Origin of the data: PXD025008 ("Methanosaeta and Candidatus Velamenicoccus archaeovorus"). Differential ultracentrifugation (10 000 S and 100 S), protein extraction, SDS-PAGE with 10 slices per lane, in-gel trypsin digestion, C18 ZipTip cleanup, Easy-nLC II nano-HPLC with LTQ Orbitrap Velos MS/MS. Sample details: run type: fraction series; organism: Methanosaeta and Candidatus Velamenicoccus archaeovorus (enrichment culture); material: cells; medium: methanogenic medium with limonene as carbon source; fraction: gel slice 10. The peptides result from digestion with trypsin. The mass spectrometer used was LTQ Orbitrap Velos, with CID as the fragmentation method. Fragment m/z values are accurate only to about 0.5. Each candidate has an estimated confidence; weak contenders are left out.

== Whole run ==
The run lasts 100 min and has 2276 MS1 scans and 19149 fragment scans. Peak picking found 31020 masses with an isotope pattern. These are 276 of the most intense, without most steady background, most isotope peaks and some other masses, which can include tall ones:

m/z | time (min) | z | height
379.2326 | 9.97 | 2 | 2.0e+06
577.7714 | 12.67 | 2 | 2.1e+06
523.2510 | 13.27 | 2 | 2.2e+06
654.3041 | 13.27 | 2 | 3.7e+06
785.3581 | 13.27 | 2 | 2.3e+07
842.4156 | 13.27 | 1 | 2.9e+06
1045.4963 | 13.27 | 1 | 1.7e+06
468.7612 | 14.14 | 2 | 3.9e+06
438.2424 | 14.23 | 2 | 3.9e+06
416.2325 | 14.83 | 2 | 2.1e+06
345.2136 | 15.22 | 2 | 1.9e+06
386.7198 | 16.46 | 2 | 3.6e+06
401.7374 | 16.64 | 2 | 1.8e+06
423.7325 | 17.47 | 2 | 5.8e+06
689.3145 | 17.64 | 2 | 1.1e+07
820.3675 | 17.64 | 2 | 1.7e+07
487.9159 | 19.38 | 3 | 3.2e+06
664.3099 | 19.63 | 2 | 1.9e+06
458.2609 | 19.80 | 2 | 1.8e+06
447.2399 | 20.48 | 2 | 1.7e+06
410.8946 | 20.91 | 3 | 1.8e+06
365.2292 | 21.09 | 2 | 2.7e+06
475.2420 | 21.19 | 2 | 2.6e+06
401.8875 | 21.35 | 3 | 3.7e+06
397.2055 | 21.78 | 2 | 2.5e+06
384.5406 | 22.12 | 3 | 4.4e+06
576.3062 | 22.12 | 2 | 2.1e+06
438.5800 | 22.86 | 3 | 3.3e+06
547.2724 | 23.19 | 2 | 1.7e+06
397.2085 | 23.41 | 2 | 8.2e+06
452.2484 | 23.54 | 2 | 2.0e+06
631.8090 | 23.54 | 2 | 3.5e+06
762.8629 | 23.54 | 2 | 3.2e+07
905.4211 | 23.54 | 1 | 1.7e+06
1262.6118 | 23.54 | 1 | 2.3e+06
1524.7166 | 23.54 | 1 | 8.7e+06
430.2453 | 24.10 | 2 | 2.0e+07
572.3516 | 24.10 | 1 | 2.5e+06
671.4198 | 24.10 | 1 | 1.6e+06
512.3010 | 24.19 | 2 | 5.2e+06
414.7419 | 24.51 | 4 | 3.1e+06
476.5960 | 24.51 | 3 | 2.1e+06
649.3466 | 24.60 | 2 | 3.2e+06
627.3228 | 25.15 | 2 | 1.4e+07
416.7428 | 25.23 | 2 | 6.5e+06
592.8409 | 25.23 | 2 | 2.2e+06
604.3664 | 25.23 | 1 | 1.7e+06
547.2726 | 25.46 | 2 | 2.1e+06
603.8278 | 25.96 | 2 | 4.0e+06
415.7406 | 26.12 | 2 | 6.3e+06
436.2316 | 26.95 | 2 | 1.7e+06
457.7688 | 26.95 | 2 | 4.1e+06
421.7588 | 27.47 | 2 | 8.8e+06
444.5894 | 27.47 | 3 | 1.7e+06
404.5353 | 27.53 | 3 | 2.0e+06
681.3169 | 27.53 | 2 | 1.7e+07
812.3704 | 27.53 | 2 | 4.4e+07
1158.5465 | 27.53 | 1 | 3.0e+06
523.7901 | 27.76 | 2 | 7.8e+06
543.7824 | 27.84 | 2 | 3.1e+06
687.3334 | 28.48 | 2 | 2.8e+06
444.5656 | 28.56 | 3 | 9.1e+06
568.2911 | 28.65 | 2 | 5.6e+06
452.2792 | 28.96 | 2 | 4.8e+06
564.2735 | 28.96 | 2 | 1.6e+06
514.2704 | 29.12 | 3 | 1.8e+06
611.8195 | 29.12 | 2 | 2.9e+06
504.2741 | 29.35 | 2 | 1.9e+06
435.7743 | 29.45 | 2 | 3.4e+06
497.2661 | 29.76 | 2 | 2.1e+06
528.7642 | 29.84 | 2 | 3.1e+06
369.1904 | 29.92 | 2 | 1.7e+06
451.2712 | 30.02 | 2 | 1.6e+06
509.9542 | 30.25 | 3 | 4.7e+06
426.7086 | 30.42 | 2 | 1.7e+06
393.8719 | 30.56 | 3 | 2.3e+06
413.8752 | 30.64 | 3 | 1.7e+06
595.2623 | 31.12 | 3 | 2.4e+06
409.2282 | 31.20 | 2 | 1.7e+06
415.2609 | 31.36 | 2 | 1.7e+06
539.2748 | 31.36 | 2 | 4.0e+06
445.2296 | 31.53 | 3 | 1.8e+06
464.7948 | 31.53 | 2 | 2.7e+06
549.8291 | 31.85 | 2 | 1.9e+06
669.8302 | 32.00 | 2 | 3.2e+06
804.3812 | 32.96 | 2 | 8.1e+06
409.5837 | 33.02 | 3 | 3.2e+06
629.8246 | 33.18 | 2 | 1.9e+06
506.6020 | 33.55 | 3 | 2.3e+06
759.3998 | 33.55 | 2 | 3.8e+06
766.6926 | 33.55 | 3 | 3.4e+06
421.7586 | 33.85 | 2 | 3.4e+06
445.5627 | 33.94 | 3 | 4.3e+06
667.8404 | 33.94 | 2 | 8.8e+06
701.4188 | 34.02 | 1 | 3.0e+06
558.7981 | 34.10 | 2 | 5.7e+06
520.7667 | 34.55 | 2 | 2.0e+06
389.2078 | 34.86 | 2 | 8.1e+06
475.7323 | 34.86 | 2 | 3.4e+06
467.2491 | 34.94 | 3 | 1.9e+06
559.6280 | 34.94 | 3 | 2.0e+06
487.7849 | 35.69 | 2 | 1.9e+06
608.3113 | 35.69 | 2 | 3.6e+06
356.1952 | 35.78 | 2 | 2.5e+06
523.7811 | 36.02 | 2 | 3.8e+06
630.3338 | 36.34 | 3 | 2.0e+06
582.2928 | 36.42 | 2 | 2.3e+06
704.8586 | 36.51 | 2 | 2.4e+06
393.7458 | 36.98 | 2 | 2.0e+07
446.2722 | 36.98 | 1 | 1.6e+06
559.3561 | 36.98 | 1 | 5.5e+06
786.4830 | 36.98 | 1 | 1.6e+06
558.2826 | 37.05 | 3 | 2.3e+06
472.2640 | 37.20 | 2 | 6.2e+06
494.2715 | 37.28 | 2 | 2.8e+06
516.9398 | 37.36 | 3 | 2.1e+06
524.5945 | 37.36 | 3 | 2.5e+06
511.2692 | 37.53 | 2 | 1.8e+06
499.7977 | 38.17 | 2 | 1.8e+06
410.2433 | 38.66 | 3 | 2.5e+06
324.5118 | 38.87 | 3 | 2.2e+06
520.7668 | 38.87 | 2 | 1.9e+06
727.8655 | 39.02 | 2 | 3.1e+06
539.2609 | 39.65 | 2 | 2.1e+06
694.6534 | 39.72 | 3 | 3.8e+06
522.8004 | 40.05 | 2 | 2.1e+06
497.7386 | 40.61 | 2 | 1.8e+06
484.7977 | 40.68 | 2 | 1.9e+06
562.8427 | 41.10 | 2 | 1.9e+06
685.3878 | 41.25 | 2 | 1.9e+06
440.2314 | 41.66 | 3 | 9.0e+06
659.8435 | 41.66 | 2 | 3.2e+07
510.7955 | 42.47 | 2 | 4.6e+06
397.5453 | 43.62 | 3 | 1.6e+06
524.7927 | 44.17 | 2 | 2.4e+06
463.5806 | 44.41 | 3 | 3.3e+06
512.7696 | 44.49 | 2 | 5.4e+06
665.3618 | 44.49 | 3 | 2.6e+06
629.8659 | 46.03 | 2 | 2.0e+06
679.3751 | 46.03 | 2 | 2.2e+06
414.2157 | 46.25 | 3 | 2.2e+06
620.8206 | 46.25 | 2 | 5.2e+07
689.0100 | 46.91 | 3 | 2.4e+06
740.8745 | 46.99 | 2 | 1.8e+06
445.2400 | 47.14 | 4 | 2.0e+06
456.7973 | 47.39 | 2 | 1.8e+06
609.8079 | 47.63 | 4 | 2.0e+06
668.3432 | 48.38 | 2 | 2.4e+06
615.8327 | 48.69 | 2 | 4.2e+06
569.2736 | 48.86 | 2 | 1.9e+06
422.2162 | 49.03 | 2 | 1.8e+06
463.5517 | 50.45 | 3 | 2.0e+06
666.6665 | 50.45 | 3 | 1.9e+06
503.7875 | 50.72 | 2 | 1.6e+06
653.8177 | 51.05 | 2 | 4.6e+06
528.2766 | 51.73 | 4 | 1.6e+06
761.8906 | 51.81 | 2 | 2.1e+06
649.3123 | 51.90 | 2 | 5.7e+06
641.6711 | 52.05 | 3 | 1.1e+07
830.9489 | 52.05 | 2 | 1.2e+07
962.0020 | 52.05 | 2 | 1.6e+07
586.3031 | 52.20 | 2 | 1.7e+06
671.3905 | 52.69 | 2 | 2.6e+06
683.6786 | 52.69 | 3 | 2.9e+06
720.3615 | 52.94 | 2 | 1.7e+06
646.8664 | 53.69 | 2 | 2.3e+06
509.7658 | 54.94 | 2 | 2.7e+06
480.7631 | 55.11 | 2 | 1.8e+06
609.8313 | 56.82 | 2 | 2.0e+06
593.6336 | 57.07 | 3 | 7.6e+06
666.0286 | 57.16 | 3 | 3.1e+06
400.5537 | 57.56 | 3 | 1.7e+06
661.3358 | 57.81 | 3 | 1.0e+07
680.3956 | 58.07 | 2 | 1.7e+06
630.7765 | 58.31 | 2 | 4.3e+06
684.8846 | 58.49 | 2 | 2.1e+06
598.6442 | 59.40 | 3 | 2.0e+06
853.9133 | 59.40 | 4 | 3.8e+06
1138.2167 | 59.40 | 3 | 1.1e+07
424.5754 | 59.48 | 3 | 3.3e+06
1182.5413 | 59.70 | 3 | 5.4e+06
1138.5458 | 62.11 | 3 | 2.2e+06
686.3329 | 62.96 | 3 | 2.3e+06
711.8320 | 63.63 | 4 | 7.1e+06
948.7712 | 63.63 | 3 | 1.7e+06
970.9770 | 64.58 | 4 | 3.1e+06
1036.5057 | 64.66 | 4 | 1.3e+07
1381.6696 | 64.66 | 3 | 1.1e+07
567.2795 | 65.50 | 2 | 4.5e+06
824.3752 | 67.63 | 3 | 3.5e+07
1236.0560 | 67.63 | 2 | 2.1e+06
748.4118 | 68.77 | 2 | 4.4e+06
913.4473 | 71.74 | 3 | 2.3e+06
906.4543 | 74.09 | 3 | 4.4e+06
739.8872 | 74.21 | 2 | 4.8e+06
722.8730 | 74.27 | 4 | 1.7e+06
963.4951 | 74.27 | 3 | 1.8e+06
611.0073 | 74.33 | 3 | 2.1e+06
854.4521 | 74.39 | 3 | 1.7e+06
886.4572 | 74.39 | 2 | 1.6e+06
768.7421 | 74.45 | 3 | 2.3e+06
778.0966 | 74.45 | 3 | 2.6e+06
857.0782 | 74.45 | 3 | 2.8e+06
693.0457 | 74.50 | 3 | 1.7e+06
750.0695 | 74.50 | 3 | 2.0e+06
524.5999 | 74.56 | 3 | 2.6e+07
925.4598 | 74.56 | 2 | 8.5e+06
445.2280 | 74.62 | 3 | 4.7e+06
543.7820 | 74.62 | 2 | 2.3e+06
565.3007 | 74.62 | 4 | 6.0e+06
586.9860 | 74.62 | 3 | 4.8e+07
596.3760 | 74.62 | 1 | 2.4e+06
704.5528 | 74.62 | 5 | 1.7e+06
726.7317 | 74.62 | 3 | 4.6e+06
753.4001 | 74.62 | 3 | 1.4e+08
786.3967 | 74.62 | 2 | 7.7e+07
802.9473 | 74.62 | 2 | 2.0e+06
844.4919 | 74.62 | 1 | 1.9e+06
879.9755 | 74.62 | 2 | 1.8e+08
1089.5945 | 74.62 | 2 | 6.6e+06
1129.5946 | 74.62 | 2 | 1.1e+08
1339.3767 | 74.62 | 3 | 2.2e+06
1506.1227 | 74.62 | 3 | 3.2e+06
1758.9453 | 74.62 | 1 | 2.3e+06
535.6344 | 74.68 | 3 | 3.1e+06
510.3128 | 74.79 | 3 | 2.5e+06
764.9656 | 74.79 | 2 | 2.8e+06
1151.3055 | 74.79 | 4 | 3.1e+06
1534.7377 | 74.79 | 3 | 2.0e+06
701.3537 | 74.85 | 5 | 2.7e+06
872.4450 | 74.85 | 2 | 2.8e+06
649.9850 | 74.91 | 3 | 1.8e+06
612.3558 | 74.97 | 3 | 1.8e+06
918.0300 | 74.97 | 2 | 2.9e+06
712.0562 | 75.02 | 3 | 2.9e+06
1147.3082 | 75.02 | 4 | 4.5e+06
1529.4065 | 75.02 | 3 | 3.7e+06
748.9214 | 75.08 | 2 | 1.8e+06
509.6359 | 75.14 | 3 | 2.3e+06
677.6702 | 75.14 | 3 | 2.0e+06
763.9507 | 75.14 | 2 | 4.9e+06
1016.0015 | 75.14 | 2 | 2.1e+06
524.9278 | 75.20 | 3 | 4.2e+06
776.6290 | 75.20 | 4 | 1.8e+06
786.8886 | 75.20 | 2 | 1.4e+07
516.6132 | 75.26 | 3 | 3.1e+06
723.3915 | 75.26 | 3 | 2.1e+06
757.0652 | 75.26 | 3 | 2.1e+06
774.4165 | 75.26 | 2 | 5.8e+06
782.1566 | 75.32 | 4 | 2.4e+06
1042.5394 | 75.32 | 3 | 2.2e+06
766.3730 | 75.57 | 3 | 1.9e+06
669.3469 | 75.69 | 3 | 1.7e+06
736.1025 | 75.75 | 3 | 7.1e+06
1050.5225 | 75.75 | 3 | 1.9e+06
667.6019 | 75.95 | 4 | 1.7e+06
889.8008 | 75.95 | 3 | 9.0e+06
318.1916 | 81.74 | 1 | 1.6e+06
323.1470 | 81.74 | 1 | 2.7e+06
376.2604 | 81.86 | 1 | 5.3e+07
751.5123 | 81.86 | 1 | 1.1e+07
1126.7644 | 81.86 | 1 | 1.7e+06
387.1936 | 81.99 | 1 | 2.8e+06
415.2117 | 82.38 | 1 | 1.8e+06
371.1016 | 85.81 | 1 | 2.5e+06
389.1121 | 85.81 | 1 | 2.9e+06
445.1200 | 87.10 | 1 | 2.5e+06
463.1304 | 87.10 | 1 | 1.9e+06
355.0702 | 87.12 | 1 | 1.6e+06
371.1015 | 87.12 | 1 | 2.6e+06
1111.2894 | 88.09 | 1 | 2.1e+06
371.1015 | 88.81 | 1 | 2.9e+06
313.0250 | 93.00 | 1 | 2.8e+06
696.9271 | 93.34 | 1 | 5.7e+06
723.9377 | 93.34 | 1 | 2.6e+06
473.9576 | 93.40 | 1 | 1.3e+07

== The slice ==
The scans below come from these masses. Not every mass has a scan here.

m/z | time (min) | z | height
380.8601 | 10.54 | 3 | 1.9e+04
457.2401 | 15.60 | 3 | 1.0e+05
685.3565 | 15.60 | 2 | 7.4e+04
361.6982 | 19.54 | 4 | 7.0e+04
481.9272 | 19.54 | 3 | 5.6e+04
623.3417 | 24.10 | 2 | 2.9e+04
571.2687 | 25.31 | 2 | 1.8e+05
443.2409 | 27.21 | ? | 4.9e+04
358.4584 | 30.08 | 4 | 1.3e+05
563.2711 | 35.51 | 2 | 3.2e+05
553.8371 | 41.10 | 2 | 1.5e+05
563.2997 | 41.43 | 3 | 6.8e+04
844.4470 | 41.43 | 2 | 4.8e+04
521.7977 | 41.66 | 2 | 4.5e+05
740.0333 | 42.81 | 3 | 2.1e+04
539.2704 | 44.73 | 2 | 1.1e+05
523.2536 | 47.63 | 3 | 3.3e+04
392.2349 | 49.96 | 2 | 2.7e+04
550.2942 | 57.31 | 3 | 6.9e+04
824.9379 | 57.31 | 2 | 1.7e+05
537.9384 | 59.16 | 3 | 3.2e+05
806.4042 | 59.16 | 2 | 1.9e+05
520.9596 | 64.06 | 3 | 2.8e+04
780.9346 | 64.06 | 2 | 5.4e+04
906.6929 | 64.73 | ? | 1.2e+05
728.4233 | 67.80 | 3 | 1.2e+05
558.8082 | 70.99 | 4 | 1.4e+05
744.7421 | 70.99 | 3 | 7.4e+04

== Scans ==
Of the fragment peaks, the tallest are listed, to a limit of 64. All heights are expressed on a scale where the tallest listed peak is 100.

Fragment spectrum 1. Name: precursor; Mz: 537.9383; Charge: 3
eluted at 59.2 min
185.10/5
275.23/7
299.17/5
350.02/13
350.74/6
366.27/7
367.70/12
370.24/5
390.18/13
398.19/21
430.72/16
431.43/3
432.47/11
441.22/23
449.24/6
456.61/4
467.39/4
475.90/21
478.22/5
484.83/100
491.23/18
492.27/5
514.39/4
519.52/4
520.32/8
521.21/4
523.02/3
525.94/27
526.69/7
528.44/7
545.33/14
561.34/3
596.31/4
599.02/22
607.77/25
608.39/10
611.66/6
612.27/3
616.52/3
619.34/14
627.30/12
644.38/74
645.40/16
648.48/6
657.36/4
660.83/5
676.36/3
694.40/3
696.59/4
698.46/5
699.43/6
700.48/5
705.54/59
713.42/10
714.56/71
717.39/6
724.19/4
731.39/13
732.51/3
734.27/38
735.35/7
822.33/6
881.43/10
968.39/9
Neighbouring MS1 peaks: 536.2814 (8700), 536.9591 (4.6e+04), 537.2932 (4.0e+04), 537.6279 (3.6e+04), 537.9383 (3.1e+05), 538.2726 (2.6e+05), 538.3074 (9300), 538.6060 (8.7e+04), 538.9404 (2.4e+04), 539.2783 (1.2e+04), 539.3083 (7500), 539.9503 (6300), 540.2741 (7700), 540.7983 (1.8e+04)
ID: AINVFVSFDQTDQK
Assignment confidence: 0.99
Fragment assignments: 185.10 is b2, 275.23 is y2, 299.17 is b3, 366.27 is b7^2, 367.70 is y6^2, 370.24 is a4, 390.18 is y3, 398.19 is b4, 430.72 is b8-H2O^2, 441.22 is y7^2, 475.90 is y8-H2O^2, 484.83 is y8^2, 491.23 is y4, 492.27 is y4 iso1, 545.33 is b5, 561.34 is b10^2, 607.77 is y10^2, 619.34 is y5, 627.30 is b6-NH3, 644.38 is b6, 645.40 is b6 iso1, 657.36 is y11^2, 705.54 is y12-H2O^2, 713.42 is b7-H2O, 714.56 is y12^2, 731.39 is b7, 732.51 is b7 iso1, 734.27 is y6, 735.35 is y6 iso1, 881.43 is y7, 968.39 is y8

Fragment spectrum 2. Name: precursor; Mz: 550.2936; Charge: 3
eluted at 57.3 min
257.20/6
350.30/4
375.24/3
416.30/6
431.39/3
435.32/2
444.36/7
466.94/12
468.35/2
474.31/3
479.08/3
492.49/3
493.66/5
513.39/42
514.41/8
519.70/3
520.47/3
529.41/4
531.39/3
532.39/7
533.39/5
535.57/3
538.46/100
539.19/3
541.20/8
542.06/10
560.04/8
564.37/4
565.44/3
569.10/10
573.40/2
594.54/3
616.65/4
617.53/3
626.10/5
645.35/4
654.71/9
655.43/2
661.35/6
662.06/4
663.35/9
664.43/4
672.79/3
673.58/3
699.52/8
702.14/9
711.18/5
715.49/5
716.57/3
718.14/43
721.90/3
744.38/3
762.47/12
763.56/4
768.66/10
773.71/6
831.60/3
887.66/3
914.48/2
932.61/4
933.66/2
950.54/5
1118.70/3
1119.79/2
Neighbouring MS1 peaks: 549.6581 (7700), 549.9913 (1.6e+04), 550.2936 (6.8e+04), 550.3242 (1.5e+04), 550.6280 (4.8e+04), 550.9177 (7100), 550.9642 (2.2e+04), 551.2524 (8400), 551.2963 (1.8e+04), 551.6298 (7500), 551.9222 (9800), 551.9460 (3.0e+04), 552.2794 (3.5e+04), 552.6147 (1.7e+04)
ID: YGETIVVSTWPAAVR
Assignment confidence: 0.99
Fragment assignments: 416.30 is y4, 444.36 is y8^2, 466.94 is b9-H2O^2, 513.39 is y5, 514.41 is y5 iso1, 564.37 is b5, 569.10 is b10^2, 645.35 is b6-H2O, 663.35 is b6, 664.43 is b6 iso1, 699.52 is y6, 762.47 is b7, 763.56 is b7 iso1, 887.66 is y8, 950.54 is b9

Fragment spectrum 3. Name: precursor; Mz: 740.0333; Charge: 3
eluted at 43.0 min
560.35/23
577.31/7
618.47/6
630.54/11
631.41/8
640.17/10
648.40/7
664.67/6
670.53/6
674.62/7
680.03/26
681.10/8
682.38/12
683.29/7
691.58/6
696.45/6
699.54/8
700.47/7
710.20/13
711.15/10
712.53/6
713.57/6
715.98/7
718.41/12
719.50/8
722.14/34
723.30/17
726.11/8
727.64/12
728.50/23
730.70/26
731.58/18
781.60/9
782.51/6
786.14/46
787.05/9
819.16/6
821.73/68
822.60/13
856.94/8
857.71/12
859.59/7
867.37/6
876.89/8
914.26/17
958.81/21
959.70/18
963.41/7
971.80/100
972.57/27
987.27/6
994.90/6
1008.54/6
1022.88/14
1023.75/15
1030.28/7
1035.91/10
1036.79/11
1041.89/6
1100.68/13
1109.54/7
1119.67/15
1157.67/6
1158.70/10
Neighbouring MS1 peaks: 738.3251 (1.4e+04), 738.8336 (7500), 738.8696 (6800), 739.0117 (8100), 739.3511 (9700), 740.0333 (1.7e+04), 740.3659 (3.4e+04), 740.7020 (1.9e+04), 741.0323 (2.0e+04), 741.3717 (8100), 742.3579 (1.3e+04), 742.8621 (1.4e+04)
ID: FEDNAAVIVDDEGVPKGSEVK
Assignment confidence: 0.99
Fragment assignments: 577.31 is b5, 630.54 is y12^2, 648.40 is b6, 680.03 is y13^2, 786.14 is y15^2, 821.73 is y16^2, 856.94 is y17^2, 914.26 is y18^2, 971.80 is y19^2, 1036.79 is b20^2

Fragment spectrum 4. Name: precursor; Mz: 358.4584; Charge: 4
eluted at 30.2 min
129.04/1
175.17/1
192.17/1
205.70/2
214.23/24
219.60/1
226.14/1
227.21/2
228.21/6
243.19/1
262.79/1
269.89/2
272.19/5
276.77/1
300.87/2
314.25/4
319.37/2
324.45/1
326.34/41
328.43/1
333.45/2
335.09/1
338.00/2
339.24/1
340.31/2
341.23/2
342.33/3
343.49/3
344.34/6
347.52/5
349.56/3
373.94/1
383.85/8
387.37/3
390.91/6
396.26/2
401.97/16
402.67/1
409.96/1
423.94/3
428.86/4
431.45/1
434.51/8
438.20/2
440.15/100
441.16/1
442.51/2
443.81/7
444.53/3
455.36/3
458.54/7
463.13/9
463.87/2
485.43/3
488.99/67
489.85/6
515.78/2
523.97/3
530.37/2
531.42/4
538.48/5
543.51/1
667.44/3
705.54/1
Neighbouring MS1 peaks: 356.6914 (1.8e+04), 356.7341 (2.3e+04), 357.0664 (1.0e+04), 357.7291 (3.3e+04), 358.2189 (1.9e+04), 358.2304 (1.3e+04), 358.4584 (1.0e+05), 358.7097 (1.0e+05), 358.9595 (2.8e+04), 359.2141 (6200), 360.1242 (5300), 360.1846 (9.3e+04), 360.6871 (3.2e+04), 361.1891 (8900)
ID: INKVPLDIHEPR
Assignment confidence: 0.99
Fragment assignments: 272.19 is y2, 326.34 is y8^3 or y5^2, 383.85 is y6^2, 390.91 is b7^2, 401.97 is y10^3, 440.15 is y7^2 or y11^3, 455.36 is b4, 488.99 is y8^2

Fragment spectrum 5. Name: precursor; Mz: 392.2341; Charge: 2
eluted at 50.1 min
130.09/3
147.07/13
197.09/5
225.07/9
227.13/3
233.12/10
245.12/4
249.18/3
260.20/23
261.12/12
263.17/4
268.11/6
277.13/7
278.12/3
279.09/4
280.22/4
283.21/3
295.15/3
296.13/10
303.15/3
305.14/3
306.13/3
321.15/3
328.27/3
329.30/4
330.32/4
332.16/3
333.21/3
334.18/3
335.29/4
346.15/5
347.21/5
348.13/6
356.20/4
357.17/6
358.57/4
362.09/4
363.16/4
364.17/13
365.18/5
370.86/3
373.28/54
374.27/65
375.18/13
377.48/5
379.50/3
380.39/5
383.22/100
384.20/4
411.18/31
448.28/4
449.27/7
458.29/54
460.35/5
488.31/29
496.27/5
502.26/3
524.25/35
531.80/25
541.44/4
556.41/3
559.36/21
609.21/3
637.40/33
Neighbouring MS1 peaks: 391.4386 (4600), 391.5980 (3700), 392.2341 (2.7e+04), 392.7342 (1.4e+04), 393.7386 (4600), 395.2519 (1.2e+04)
ID: (pyro)-QLADLLK
Assignment confidence: 0.98
Fragment assignments: 130.09 is y1-NH3, 147.07 is y1, 197.09 is a2, 225.07 is b2, 260.20 is y2, 268.11 is a3, 279.09 is b3-NH3, 296.13 is b3, 356.20 is y3-NH3, 373.28 is y3, 383.22 is p-H2O^2, 411.18 is b4, 488.31 is y4, 524.25 is b5, 559.36 is y5, 637.40 is b6

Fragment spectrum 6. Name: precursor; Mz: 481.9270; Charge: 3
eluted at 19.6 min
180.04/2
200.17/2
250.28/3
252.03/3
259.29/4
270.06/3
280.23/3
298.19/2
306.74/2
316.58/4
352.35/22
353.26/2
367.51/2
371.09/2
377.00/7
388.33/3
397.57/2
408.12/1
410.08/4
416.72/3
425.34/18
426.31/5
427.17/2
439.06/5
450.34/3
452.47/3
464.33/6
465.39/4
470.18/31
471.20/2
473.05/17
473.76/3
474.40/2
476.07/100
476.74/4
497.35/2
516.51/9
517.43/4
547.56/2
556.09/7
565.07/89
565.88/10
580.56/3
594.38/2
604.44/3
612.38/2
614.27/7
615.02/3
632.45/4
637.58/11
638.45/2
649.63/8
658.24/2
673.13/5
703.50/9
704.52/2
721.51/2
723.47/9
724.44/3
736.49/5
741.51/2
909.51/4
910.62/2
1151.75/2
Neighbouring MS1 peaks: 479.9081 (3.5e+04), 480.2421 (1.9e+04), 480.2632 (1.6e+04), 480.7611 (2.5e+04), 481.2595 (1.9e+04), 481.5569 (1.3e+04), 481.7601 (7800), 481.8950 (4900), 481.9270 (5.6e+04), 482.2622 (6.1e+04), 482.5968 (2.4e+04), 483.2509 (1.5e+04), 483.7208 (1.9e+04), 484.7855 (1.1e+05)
ID: ESVPKAEADELKK
Assignment confidence: 0.99
Fragment assignments: 259.29 is y4^2, 352.35 is y6^2, 388.33 is y3, 416.72 is y7^2, 452.47 is y8^2, 464.33 is b9^2, 476.07 is p-H2O^3, 516.51 is y9^2, 565.07 is y10^2, 612.38 is b6, 632.45 is y5, 703.50 is y6, 704.52 is y6 iso1, 723.47 is b7-H2O, 909.51 is b9-H2O, 910.62 is b9-H2O iso1

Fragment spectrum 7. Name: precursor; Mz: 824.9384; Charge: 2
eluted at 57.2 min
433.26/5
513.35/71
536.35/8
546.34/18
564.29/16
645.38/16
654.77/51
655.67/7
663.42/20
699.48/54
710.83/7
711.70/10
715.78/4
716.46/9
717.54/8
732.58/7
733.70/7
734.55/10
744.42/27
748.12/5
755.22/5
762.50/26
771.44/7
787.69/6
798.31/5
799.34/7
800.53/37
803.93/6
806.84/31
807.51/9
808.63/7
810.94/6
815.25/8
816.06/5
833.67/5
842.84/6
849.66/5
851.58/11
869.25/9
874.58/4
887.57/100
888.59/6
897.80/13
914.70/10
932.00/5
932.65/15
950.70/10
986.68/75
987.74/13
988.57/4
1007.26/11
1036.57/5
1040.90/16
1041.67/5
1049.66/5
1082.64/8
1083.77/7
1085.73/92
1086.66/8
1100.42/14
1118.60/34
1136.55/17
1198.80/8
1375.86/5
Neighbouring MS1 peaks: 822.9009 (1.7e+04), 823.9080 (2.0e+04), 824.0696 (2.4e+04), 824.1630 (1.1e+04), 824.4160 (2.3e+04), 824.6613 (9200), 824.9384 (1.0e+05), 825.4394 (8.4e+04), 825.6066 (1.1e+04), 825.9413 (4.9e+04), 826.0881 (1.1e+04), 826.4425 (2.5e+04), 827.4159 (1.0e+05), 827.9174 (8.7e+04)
The same neutral mass as scan 2, in a different charge state and at about the same time. Recurring here: scan 2's b5, b6, b7, b9, y5, y6 and y8.
ID: YGETIVVSTWPAAVR
Assignment confidence: 0.99
Fragment assignments: 433.26 is b4-H2O, 513.35 is y5, 536.35 is a5, 546.34 is b5-H2O, 564.29 is b5, 645.38 is b6-H2O, 663.42 is b6, 699.48 is y6, 734.55 is y14-H2O^2 or a7, 744.42 is b7-H2O, 762.50 is b7, 800.53 is y7, 849.66 is b8, 887.57 is y8, 888.59 is y8 iso1, 932.65 is b9-H2O, 950.70 is b9, 986.68 is y9, 987.74 is y9 iso1, 1085.73 is y10, 1086.66 is y10 iso1, 1118.60 is b10-H2O, 1136.55 is b10, 1198.80 is y11, 1375.86 is b13

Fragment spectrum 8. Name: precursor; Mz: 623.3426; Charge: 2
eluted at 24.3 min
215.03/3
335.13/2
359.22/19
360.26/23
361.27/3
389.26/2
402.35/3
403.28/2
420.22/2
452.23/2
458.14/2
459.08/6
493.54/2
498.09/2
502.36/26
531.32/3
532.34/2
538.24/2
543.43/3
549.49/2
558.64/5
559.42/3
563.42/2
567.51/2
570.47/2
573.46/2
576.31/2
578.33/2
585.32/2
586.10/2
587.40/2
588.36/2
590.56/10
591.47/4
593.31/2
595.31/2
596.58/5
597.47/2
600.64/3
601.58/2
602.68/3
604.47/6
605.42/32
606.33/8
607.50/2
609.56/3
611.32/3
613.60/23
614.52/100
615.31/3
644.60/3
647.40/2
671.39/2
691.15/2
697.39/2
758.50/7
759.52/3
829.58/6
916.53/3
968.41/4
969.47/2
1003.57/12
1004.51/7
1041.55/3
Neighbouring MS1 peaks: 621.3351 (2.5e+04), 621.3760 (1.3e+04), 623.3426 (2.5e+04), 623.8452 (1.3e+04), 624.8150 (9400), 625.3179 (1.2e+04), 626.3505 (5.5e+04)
ID: EISSANLEVKR
Assignment confidence: 0.99
Fragment assignments: 402.35 is y3, 502.36 is y9^2, 531.32 is y4, 614.52 is p-H2O^2, 644.60 is y5, 758.50 is y6, 759.52 is y6 iso1, 829.58 is y7, 916.53 is y8, 1003.57 is y9, 1004.51 is y9 iso1

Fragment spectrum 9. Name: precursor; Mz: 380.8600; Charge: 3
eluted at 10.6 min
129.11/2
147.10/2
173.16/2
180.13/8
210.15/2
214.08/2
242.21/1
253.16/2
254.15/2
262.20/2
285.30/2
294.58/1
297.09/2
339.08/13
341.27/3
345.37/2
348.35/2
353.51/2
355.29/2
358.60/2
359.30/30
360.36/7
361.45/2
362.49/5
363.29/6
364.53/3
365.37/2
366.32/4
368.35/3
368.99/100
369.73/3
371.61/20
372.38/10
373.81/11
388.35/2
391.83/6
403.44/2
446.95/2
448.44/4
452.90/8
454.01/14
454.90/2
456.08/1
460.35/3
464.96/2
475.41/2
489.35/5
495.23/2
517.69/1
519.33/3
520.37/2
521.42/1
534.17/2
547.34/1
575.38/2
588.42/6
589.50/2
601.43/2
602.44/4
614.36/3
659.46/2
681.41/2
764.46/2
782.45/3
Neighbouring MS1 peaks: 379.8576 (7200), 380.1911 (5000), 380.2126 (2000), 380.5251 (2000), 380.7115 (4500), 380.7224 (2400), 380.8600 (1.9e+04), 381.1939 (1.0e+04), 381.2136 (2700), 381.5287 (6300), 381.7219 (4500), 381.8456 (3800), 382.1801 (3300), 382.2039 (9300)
ID: VIHDESTPSR
Assignment confidence: 0.98
Fragment assignments: 262.20 is y2, 339.08 is y6^2, 359.30 is y3, 360.36 is y3 iso1, 391.83 is b7^2, 460.35 is y4, 782.45 is b7

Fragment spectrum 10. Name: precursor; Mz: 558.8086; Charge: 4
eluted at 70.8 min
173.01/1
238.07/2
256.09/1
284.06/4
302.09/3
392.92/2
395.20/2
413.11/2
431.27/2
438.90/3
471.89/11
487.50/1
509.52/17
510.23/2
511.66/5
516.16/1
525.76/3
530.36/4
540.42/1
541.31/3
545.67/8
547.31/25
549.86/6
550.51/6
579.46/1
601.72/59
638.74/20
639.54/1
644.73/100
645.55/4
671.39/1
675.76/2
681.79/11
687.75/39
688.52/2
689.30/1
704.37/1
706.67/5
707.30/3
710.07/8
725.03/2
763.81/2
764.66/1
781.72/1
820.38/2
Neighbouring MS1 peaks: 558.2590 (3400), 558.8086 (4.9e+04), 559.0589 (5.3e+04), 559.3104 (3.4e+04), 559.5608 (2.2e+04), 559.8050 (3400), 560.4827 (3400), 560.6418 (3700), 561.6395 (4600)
ID: DGEEYLIVREEDILAIVKK
Assignment confidence: 0.99
Fragment assignments: 284.06 is b3-H2O, 302.09 is b3, 438.90 is y11^3, 471.89 is y12^3, 509.52 is y13^3, 547.31 is y14^3, 601.72 is y15^3, 638.74 is y16-H2O^3 or y16-NH3^3, 644.73 is y16^3, 681.79 is y17-H2O^3 or y17-NH3^3, 687.75 is y17^3, 707.30 is b6, 725.03 is b12^2, 763.81 is y13^2

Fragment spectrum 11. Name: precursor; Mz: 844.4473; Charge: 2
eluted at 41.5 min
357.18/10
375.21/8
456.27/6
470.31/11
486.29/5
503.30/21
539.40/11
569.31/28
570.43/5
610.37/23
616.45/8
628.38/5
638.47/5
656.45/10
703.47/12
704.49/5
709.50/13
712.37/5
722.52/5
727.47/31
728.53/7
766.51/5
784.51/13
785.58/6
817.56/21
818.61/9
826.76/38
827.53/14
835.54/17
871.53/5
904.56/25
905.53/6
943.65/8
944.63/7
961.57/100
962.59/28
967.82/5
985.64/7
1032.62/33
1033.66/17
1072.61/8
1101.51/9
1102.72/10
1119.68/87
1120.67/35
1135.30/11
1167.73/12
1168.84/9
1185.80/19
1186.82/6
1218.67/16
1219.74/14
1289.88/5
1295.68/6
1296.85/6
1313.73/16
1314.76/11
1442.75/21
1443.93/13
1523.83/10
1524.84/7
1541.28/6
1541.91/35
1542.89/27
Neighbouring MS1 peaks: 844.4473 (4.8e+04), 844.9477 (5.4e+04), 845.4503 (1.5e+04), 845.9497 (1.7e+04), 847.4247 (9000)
ID: VLDAAVSAGSNSIQEVK
Assignment confidence: 0.99
Fragment assignments: 375.21 is y3, 470.31 is b5, 486.29 is y4-NH3, 503.30 is y4, 569.31 is b6, 570.43 is b6 iso1, 616.45 is y5, 628.38 is a7, 638.47 is b7-H2O, 656.45 is b7, 703.47 is y6, 704.49 is y6 iso1, 709.50 is b8-H2O, 727.47 is b8, 728.53 is b8 iso1, 766.51 is b9-H2O, 784.51 is b9, 785.58 is b9 iso1, 817.56 is y7, 818.61 is y7 iso1, 835.54 is p-H2O^2, 871.53 is b10, 904.56 is y8, 905.53 is y8 iso1, 943.65 is y9-H2O, 961.57 is y9, 962.59 is y9 iso1, 985.64 is b11, 1032.62 is y10, 1033.66 is y10 iso1, 1072.61 is b12, 1119.68 is y11, 1120.67 is y11 iso1, 1167.73 is b13-H2O, 1168.84 is b13-H2O iso1, 1185.80 is b13, 1186.82 is b13 iso1, 1218.67 is y12, 1219.74 is y12 iso1, 1289.88 is y13, 1295.68 is b14-H2O, 1296.85 is b14-NH3, 1313.73 is b14, 1314.76 is b14 iso1, 1442.75 is b15, 1443.93 is b15 iso1, 1523.83 is b16-H2O, 1541.91 is b16, 1542.89 is b16 iso1

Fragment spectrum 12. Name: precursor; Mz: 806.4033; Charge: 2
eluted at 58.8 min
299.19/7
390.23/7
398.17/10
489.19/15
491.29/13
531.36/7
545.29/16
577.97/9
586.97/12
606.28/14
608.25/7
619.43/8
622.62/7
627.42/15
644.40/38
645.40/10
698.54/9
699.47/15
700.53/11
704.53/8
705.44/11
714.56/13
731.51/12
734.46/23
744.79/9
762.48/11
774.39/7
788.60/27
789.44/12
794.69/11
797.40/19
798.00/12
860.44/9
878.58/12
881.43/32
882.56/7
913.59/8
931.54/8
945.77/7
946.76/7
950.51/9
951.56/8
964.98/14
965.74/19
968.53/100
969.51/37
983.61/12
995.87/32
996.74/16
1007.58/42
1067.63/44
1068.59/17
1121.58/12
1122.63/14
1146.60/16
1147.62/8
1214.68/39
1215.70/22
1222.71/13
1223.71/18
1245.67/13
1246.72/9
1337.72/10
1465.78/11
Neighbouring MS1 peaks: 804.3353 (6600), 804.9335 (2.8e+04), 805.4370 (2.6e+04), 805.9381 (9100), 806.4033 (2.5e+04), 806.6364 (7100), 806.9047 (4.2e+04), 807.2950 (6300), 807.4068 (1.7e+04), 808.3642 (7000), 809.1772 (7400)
The same neutral mass as scan 1, in a different charge state and at about the same time. The peaks in common include that scan's b7, y3, y4, y5, y6, y7, y8 and y10^2.
ID: AINVFVSFDQTDQK
Assignment confidence: 0.99
Fragment assignments: 299.19 is b3, 390.23 is y3, 491.29 is y4, 545.29 is b5, 608.25 is y10^2, 619.43 is y5, 627.42 is b6-NH3, 644.40 is b6, 645.40 is b6 iso1, 714.56 is y12^2 or b7-NH3, 731.51 is b7, 734.46 is y6, 797.40 is p-H2O^2, 878.58 is b8, 881.43 is y7, 882.56 is y7 iso1, 950.51 is y8-H2O, 968.53 is y8, 969.51 is y8 iso1, 1067.63 is y9, 1068.59 is y9 iso1, 1121.58 is b10, 1214.68 is y10, 1215.70 is y10 iso1, 1222.71 is b11, 1337.72 is b12, 1465.78 is b13

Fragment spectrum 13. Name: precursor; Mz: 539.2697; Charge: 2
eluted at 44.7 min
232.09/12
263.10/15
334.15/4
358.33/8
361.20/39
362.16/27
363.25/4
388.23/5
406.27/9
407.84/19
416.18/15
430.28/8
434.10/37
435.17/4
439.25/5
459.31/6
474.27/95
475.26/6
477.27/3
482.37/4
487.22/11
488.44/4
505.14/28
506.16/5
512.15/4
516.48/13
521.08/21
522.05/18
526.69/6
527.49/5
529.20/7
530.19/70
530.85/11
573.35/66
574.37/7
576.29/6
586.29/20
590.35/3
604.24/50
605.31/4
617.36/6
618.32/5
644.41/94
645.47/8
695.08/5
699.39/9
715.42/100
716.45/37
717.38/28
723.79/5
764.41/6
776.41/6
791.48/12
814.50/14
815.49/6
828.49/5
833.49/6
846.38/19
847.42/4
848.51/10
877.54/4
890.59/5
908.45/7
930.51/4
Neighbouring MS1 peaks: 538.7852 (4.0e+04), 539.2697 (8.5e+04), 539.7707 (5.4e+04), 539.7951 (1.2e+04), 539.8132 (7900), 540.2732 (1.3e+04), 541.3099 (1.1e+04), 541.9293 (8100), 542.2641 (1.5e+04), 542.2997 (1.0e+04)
ID: GGDGFAVLEGR
Assignment confidence: 0.99
Fragment assignments: 232.09 is y2, 361.20 is y3, 416.18 is b5-H2O, 434.10 is b5, 435.17 is b5 iso1, 474.27 is y4, 475.26 is y4 iso1, 482.37 is y9^2, 487.22 is b6-H2O, 505.14 is b6, 506.16 is b6 iso1, 530.19 is p-H2O^2, 573.35 is y5, 574.37 is y5 iso1, 576.29 is a7, 586.29 is b7-H2O, 604.24 is b7, 605.31 is b7 iso1, 644.41 is y6, 645.47 is y6 iso1, 699.39 is b8-H2O, 717.38 is b8, 791.48 is y7, 846.38 is b9, 847.42 is b9 iso1, 848.51 is y8

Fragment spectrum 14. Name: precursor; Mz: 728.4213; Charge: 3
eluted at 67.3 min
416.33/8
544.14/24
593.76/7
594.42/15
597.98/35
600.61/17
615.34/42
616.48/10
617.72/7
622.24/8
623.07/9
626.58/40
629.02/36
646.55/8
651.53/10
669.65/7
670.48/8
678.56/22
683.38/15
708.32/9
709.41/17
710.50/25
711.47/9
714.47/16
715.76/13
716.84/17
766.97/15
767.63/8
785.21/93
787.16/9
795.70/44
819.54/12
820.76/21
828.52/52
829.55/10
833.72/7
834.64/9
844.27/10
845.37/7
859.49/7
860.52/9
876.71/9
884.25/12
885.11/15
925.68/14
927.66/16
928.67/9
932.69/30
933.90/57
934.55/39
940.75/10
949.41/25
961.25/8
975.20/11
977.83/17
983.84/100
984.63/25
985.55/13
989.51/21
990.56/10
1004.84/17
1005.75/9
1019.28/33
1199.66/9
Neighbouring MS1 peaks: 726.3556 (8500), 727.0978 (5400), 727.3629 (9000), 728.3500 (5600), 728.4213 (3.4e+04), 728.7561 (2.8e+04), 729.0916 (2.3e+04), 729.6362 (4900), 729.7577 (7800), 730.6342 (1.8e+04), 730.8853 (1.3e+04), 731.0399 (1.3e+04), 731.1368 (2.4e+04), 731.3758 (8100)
ID: ASAGPPLGPALGPLGVNVAQVVAK
Assignment confidence: 0.99
Fragment assignments: 416.33 is y4, 544.14 is b13^2 or y5, 594.42 is b7, 597.98 is y12^2, 600.61 is b14^2, 615.34 is y6, 616.48 is y6 iso1, 626.58 is y13^2, 629.02 is b15^2, 651.53 is b8, 669.65 is b16-H2O^2, 678.56 is b16^2, 683.38 is y14^2, 714.47 is y7, 766.97 is y16^2, 785.21 is b18^2, 795.70 is y17^2, 819.54 is b10, 820.76 is b19^2, 828.52 is y8, 829.55 is y8 iso1, 927.66 is y9, 928.67 is y9 iso1, 932.69 is b11, 933.90 is b21^2, 949.41 is y20^2, 977.83 is y21^2, 983.84 is b22^2, 989.51 is b12, 990.56 is b12 iso1, 1019.28 is b23^2, 1199.66 is b14

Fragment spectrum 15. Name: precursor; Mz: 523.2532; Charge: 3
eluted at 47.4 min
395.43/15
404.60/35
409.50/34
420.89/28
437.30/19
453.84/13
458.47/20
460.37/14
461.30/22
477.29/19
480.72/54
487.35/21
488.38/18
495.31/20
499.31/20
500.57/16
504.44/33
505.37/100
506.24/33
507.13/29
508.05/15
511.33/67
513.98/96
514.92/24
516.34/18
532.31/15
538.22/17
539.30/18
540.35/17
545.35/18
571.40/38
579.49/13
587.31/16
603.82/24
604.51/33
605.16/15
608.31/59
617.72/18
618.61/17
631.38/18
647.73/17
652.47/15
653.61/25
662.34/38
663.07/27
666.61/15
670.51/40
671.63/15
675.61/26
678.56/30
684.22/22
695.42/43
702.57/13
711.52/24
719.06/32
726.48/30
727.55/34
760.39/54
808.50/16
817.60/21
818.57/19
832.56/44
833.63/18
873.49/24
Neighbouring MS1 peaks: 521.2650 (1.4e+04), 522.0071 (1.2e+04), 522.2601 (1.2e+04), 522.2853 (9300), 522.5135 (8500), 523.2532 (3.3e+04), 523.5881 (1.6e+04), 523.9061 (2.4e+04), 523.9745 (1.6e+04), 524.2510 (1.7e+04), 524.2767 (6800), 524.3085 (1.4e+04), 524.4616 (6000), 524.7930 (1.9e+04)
ID: ISSDEVELSFEGQK
Assignment confidence: 0.99
Fragment assignments: 404.60 is y7^2, 437.30 is b8^2, 461.30 is y4, 480.72 is b9^2, 532.31 is b5, 608.31 is y5, 631.38 is b6, 695.42 is y6, 711.52 is b13^2, 760.39 is b7, 808.50 is y7, 873.49 is b8

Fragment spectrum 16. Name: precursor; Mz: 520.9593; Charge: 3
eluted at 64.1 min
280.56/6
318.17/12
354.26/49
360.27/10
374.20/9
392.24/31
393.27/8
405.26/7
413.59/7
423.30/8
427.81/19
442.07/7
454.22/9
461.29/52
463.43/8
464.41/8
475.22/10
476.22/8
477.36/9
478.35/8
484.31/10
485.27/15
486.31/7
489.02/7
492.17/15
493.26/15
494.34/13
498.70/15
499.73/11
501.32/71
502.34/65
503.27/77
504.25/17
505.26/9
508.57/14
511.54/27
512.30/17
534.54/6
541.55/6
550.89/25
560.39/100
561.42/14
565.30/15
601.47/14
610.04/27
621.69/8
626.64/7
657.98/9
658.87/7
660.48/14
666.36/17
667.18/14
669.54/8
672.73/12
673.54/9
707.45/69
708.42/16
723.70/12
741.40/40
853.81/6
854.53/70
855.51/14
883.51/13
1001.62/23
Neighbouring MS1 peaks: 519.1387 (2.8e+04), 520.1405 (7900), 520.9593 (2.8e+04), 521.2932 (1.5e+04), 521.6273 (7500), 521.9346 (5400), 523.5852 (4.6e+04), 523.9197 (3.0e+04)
ID: LQLVGDDLFVTNVK
Assignment confidence: 0.99
Fragment assignments: 354.26 is y6^2, 360.27 is y3, 427.81 is b8^2, 461.29 is y4, 501.32 is b9^2, 550.89 is b10^2, 560.39 is y5, 561.42 is y5 iso1, 601.47 is b11^2, 660.48 is y12^2, 707.45 is y6, 708.42 is y6 iso1, 741.40 is b7, 854.53 is b8, 855.51 is b8 iso1, 1001.62 is b9

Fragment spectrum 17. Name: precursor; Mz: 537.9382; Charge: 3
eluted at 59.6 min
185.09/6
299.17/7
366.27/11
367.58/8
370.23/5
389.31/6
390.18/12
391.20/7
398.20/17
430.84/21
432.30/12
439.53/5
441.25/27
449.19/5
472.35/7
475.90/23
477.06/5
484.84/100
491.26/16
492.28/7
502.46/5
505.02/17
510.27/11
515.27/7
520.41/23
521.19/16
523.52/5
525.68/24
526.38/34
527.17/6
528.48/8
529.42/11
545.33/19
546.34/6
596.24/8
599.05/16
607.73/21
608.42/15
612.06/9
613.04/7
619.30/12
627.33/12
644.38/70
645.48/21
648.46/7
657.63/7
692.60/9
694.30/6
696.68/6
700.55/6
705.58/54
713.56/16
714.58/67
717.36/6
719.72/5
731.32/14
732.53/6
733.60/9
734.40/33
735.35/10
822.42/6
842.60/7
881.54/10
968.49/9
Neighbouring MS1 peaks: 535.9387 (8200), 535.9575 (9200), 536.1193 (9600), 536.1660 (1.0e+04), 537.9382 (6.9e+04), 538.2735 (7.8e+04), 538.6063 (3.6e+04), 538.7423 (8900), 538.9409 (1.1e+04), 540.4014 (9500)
Same precursor as scan 1 and at about the same time. Shared peaks include that scan's y5, y6, y7, y7^2, y8, y8^2, y10^2 and y12^2.
ID: AINVFVSFDQTDQK
Assignment confidence: 0.99
Fragment assignments: 185.09 is b2, 299.17 is b3, 366.27 is b7^2, 370.23 is a4, 390.18 is y3, 398.20 is b4, 430.84 is b8-H2O^2, 432.30 is y7-H2O^2, 441.25 is y7^2, 475.90 is y8-H2O^2, 484.84 is y8^2, 491.26 is y4, 545.33 is b5, 546.34 is b5 iso1, 607.73 is y10^2, 612.06 is b11^2, 619.30 is y5, 627.33 is b6-NH3, 644.38 is b6, 645.48 is b6 iso1, 648.46 is y11-H2O^2, 705.58 is y12-H2O^2, 714.58 is y12^2, 717.36 is y6-NH3, 731.32 is b7, 733.60 is b13^2, 734.40 is y6, 735.35 is y6 iso1, 881.54 is y7, 968.49 is y8

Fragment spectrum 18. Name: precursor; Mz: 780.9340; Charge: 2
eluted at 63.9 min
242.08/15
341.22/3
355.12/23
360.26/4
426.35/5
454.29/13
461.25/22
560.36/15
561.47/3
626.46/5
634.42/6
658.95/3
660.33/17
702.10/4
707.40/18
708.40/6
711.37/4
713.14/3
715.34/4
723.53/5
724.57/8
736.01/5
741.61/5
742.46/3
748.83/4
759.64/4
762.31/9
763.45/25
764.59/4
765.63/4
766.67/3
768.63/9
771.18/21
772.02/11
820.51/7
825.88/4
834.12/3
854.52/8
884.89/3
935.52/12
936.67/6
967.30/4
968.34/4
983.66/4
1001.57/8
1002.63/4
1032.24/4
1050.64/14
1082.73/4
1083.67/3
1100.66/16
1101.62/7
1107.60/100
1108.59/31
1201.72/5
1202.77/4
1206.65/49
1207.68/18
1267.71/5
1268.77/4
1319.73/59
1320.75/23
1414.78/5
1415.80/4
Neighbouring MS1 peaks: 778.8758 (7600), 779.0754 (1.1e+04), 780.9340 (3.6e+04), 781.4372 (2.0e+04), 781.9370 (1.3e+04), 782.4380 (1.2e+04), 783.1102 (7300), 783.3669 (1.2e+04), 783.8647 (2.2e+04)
The same neutral mass as scan 16, in a different charge state and at about the same time. Recurring here: scan 16's b8, b9, y3, y4, y5, y6 and y12^2.
ID: LQLVGDDLFVTNVK
Assignment confidence: 0.99
Fragment assignments: 242.08 is b2, 355.12 is b3, 360.26 is y3, 426.35 is a4, 454.29 is b4, 461.25 is y4, 560.36 is y5, 561.47 is y5 iso1, 626.46 is b6, 660.33 is y12^2, 707.40 is y6, 708.40 is y6 iso1, 820.51 is y7, 854.52 is b8, 935.52 is y8, 936.67 is y8 iso1, 983.66 is b9-H2O, 1001.57 is b9, 1002.63 is b9 iso1, 1050.64 is y9, 1082.73 is b10-H2O, 1100.66 is b10, 1101.62 is b10 iso1, 1107.60 is y10, 1108.59 is y10 iso1, 1201.72 is b11, 1202.77 is b11 iso1, 1206.65 is y11, 1207.68 is y11 iso1, 1319.73 is y12, 1320.75 is y12 iso1, 1414.78 is b13, 1415.80 is b13 iso1

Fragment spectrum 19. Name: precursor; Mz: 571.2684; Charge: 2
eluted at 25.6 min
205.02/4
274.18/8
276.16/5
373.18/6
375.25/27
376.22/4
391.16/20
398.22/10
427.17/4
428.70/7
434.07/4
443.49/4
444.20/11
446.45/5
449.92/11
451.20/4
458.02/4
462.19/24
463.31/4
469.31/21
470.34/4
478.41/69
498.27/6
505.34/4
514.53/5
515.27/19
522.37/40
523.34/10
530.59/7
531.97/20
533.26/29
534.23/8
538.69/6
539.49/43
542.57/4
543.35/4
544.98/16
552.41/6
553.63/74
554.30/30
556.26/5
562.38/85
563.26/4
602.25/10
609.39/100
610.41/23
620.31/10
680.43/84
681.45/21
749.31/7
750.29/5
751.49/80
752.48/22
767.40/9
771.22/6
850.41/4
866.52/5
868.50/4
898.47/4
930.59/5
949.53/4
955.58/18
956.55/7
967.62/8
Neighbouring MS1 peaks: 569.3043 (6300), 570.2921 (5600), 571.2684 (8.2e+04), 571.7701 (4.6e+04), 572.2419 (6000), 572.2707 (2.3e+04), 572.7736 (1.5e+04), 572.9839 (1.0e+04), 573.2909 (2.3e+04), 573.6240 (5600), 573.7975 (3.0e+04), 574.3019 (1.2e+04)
ID: GEGM(ox)AASFTVR
Assignment confidence: 0.99
Fragment assignments: 274.18 is y2, 373.18 is b4-H2O, 375.25 is y3, 391.16 is b4, 444.20 is b5-H2O, 449.92 is y8^2, 462.19 is b5, 463.31 is b5 iso1, 469.31 is y9-H2O^2, 478.41 is y9^2, 515.27 is b6-H2O, 522.37 is y4, 523.34 is y4 iso1, 533.26 is b6, 534.23 is b6 iso1, 562.38 is p-H2O^2, 602.25 is b7-H2O, 609.39 is y5, 610.41 is y5 iso1, 620.31 is b7, 680.43 is y6, 681.45 is y6 iso1, 749.31 is b8-H2O, 751.49 is y7, 752.48 is y7 iso1, 767.40 is b8, 850.41 is b9-H2O, 868.50 is b9, 898.47 is y8, 949.53 is b10-H2O, 955.58 is y9, 956.55 is y9 iso1, 967.62 is b10

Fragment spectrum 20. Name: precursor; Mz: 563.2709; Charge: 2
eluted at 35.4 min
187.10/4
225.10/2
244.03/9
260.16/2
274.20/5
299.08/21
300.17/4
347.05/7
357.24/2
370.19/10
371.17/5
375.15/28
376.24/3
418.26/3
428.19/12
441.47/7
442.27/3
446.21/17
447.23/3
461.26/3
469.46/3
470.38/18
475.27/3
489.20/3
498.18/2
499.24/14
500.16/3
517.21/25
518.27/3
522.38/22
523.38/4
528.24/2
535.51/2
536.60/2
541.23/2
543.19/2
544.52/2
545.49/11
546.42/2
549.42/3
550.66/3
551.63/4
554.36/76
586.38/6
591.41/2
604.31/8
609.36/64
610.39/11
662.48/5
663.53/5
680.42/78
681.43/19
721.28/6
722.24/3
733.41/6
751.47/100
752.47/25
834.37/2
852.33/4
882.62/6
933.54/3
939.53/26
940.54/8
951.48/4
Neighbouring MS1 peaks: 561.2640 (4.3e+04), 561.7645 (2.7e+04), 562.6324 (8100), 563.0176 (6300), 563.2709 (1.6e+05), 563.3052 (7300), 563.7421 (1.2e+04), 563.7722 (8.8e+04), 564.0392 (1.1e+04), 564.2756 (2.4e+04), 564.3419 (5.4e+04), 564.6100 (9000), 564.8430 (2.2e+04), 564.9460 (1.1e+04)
Compared with scan 19, the neutral mass is about 16.00 Da lighter. The peaks in common include that scan's y2, y4, y5, y6 and y7. Shifted by that mass: scan 19's b4 to 375.15, b5 to 446.21, b6 to 517.21, b7 to 604.31, b9 to 852.33.
ID: GEGMAASFTVR
Assignment confidence: 0.99
Fragment assignments: 187.10 is b2, 244.03 is b3, 274.20 is y2, 375.15 is b4, 418.26 is a5, 428.19 is b5-H2O, 446.21 is b5, 447.23 is b5 iso1, 470.38 is y9^2, 499.24 is b6-H2O, 500.16 is b6-H2O iso1, 517.21 is b6, 518.27 is b6 iso1, 522.38 is y4, 523.38 is y4 iso1, 554.36 is p-H2O^2, 591.41 is y5-H2O, 604.31 is b7, 609.36 is y5, 610.39 is y5 iso1, 662.48 is y6-H2O, 680.42 is y6, 681.43 is y6 iso1, 751.47 is y7, 752.47 is y7 iso1, 834.37 is b9-H2O, 852.33 is b9, 882.62 is y8, 933.54 is b10-H2O, 939.53 is y9, 940.54 is y9 iso1, 951.48 is b10

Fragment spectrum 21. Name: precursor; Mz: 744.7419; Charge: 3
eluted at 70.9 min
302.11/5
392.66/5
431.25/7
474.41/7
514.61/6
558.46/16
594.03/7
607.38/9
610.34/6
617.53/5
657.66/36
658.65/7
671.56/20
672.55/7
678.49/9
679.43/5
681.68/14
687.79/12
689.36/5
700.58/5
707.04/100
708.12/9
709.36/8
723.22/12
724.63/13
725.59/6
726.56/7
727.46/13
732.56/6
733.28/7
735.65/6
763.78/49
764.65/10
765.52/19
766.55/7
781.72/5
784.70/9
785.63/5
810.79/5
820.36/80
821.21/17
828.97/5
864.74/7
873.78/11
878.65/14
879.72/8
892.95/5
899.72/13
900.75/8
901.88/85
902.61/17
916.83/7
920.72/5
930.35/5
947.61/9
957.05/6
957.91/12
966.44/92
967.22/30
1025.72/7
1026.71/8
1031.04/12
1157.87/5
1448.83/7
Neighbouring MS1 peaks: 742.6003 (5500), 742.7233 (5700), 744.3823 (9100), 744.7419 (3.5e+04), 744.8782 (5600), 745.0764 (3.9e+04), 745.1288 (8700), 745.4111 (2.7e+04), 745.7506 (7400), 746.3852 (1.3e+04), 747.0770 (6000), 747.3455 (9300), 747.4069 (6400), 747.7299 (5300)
The same neutral mass as scan 10, in a different charge state and at about the same time. The peaks in common include that scan's b3, b12^2, y13^2 and y17^3.
ID: DGEEYLIVREEDILAIVKK
Assignment confidence: 0.99
Fragment assignments: 302.11 is b3, 431.25 is b4, 558.46 is y5, 657.66 is y11^2, 671.56 is y6, 672.55 is y6 iso1, 687.79 is y17^3, 689.36 is b6-H2O, 707.04 is y12^2, 724.63 is b12^2, 763.78 is y13^2, 781.72 is b13^2, 784.70 is y7, 785.63 is y7 iso1, 820.36 is b7 or y14^2, 828.97 is b14-H2O^2, 873.78 is b15^2, 899.72 is y8, 900.75 is y8 iso1, 901.88 is y15^2, 930.35 is b16^2, 966.44 is y16^2, 1031.04 is y17^2, 1157.87 is y10, 1448.83 is b12

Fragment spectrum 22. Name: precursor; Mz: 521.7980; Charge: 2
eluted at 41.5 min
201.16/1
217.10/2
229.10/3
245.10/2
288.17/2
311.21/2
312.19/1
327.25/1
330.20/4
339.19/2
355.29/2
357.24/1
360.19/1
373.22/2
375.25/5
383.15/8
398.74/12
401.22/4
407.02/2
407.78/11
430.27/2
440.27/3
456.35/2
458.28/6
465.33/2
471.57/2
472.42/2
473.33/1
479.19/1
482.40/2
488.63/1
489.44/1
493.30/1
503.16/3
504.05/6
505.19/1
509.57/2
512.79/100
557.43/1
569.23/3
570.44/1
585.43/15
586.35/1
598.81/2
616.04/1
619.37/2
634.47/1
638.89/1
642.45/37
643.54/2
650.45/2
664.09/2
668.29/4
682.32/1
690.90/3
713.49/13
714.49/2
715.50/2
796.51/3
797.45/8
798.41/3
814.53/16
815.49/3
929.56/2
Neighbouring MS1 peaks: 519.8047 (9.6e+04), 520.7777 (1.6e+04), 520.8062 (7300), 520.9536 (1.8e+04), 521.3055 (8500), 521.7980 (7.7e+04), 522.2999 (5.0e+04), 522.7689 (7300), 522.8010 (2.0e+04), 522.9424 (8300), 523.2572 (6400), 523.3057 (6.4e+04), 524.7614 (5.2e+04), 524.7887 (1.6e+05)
ID: LDTAGPLSLR
Assignment confidence: 0.99
Fragment assignments: 229.10 is b2, 288.17 is y2, 330.20 is b3, 373.22 is a4, 375.25 is y3, 383.15 is b4-H2O, 398.74 is y8-H2O^2, 401.22 is b4, 407.78 is y8^2, 440.27 is b5-H2O, 458.28 is b5, 512.79 is p-H2O^2, 585.43 is y5, 586.35 is y5 iso1, 642.45 is y6, 643.54 is y6 iso1, 668.29 is b7, 713.49 is y7, 714.49 is y7 iso1, 796.51 is y8-H2O, 797.45 is y8-NH3, 798.41 is y8-NH3 iso1, 814.53 is y8, 815.49 is y8 iso1

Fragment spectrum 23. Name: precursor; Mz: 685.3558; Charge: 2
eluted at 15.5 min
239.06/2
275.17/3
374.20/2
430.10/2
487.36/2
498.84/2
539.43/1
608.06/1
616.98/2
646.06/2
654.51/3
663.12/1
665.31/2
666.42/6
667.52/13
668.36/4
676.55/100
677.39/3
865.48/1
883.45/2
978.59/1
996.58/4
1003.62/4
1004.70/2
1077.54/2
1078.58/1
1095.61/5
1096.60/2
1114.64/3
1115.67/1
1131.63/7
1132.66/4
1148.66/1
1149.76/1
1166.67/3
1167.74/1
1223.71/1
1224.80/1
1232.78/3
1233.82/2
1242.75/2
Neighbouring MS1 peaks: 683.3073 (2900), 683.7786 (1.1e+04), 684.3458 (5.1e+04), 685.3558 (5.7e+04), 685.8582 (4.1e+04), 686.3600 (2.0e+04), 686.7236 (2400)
ID: HTQSNDTVLVAGK
Assignment confidence: 0.99
Fragment assignments: 239.06 is b2, 275.17 is y3, 487.36 is y5, 498.84 is b9^2, 665.31 is b6-H2O, 666.42 is b6-NH3, 676.55 is p-H2O^2, 865.48 is b8-H2O, 883.45 is b8, 996.58 is b9, 1003.62 is y10, 1004.70 is y10 iso1, 1095.61 is b10, 1096.60 is b10 iso1, 1114.64 is y11-NH3, 1115.67 is y11-NH3 iso1, 1131.63 is y11, 1132.66 is y11 iso1, 1148.66 is b11-H2O, 1166.67 is b11, 1167.74 is b11 iso1, 1232.78 is y12, 1233.82 is y12 iso1

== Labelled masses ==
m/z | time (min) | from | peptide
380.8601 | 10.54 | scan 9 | VIHDESTPSR
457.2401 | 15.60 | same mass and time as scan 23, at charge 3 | HTQSNDTVLVAGK
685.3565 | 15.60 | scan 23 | HTQSNDTVLVAGK
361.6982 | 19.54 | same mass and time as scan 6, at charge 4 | ESVPKAEADELKK
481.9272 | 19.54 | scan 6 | ESVPKAEADELKK
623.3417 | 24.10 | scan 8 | EISSANLEVKR
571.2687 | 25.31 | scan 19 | GEGM(ox)AASFTVR
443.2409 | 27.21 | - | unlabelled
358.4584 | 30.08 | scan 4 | INKVPLDIHEPR
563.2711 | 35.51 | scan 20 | GEGMAASFTVR
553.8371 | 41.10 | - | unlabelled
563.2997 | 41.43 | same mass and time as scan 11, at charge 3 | VLDAAVSAGSNSIQEVK
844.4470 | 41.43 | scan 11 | VLDAAVSAGSNSIQEVK
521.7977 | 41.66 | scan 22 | LDTAGPLSLR
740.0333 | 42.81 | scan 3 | FEDNAAVIVDDEGVPKGSEVK
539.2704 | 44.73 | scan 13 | GGDGFAVLEGR
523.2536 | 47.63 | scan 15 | ISSDEVELSFEGQK
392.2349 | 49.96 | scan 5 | (pyro)-QLADLLK
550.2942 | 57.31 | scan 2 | YGETIVVSTWPAAVR
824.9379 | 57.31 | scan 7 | YGETIVVSTWPAAVR
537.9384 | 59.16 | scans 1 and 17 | AINVFVSFDQTDQK
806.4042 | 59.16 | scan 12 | AINVFVSFDQTDQK
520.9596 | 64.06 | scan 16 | LQLVGDDLFVTNVK
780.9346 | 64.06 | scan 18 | LQLVGDDLFVTNVK
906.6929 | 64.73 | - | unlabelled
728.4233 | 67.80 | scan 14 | ASAGPPLGPALGPLGVNVAQVVAK
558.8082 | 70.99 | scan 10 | DGEEYLIVREEDILAIVKK
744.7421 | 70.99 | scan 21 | DGEEYLIVREEDILAIVKK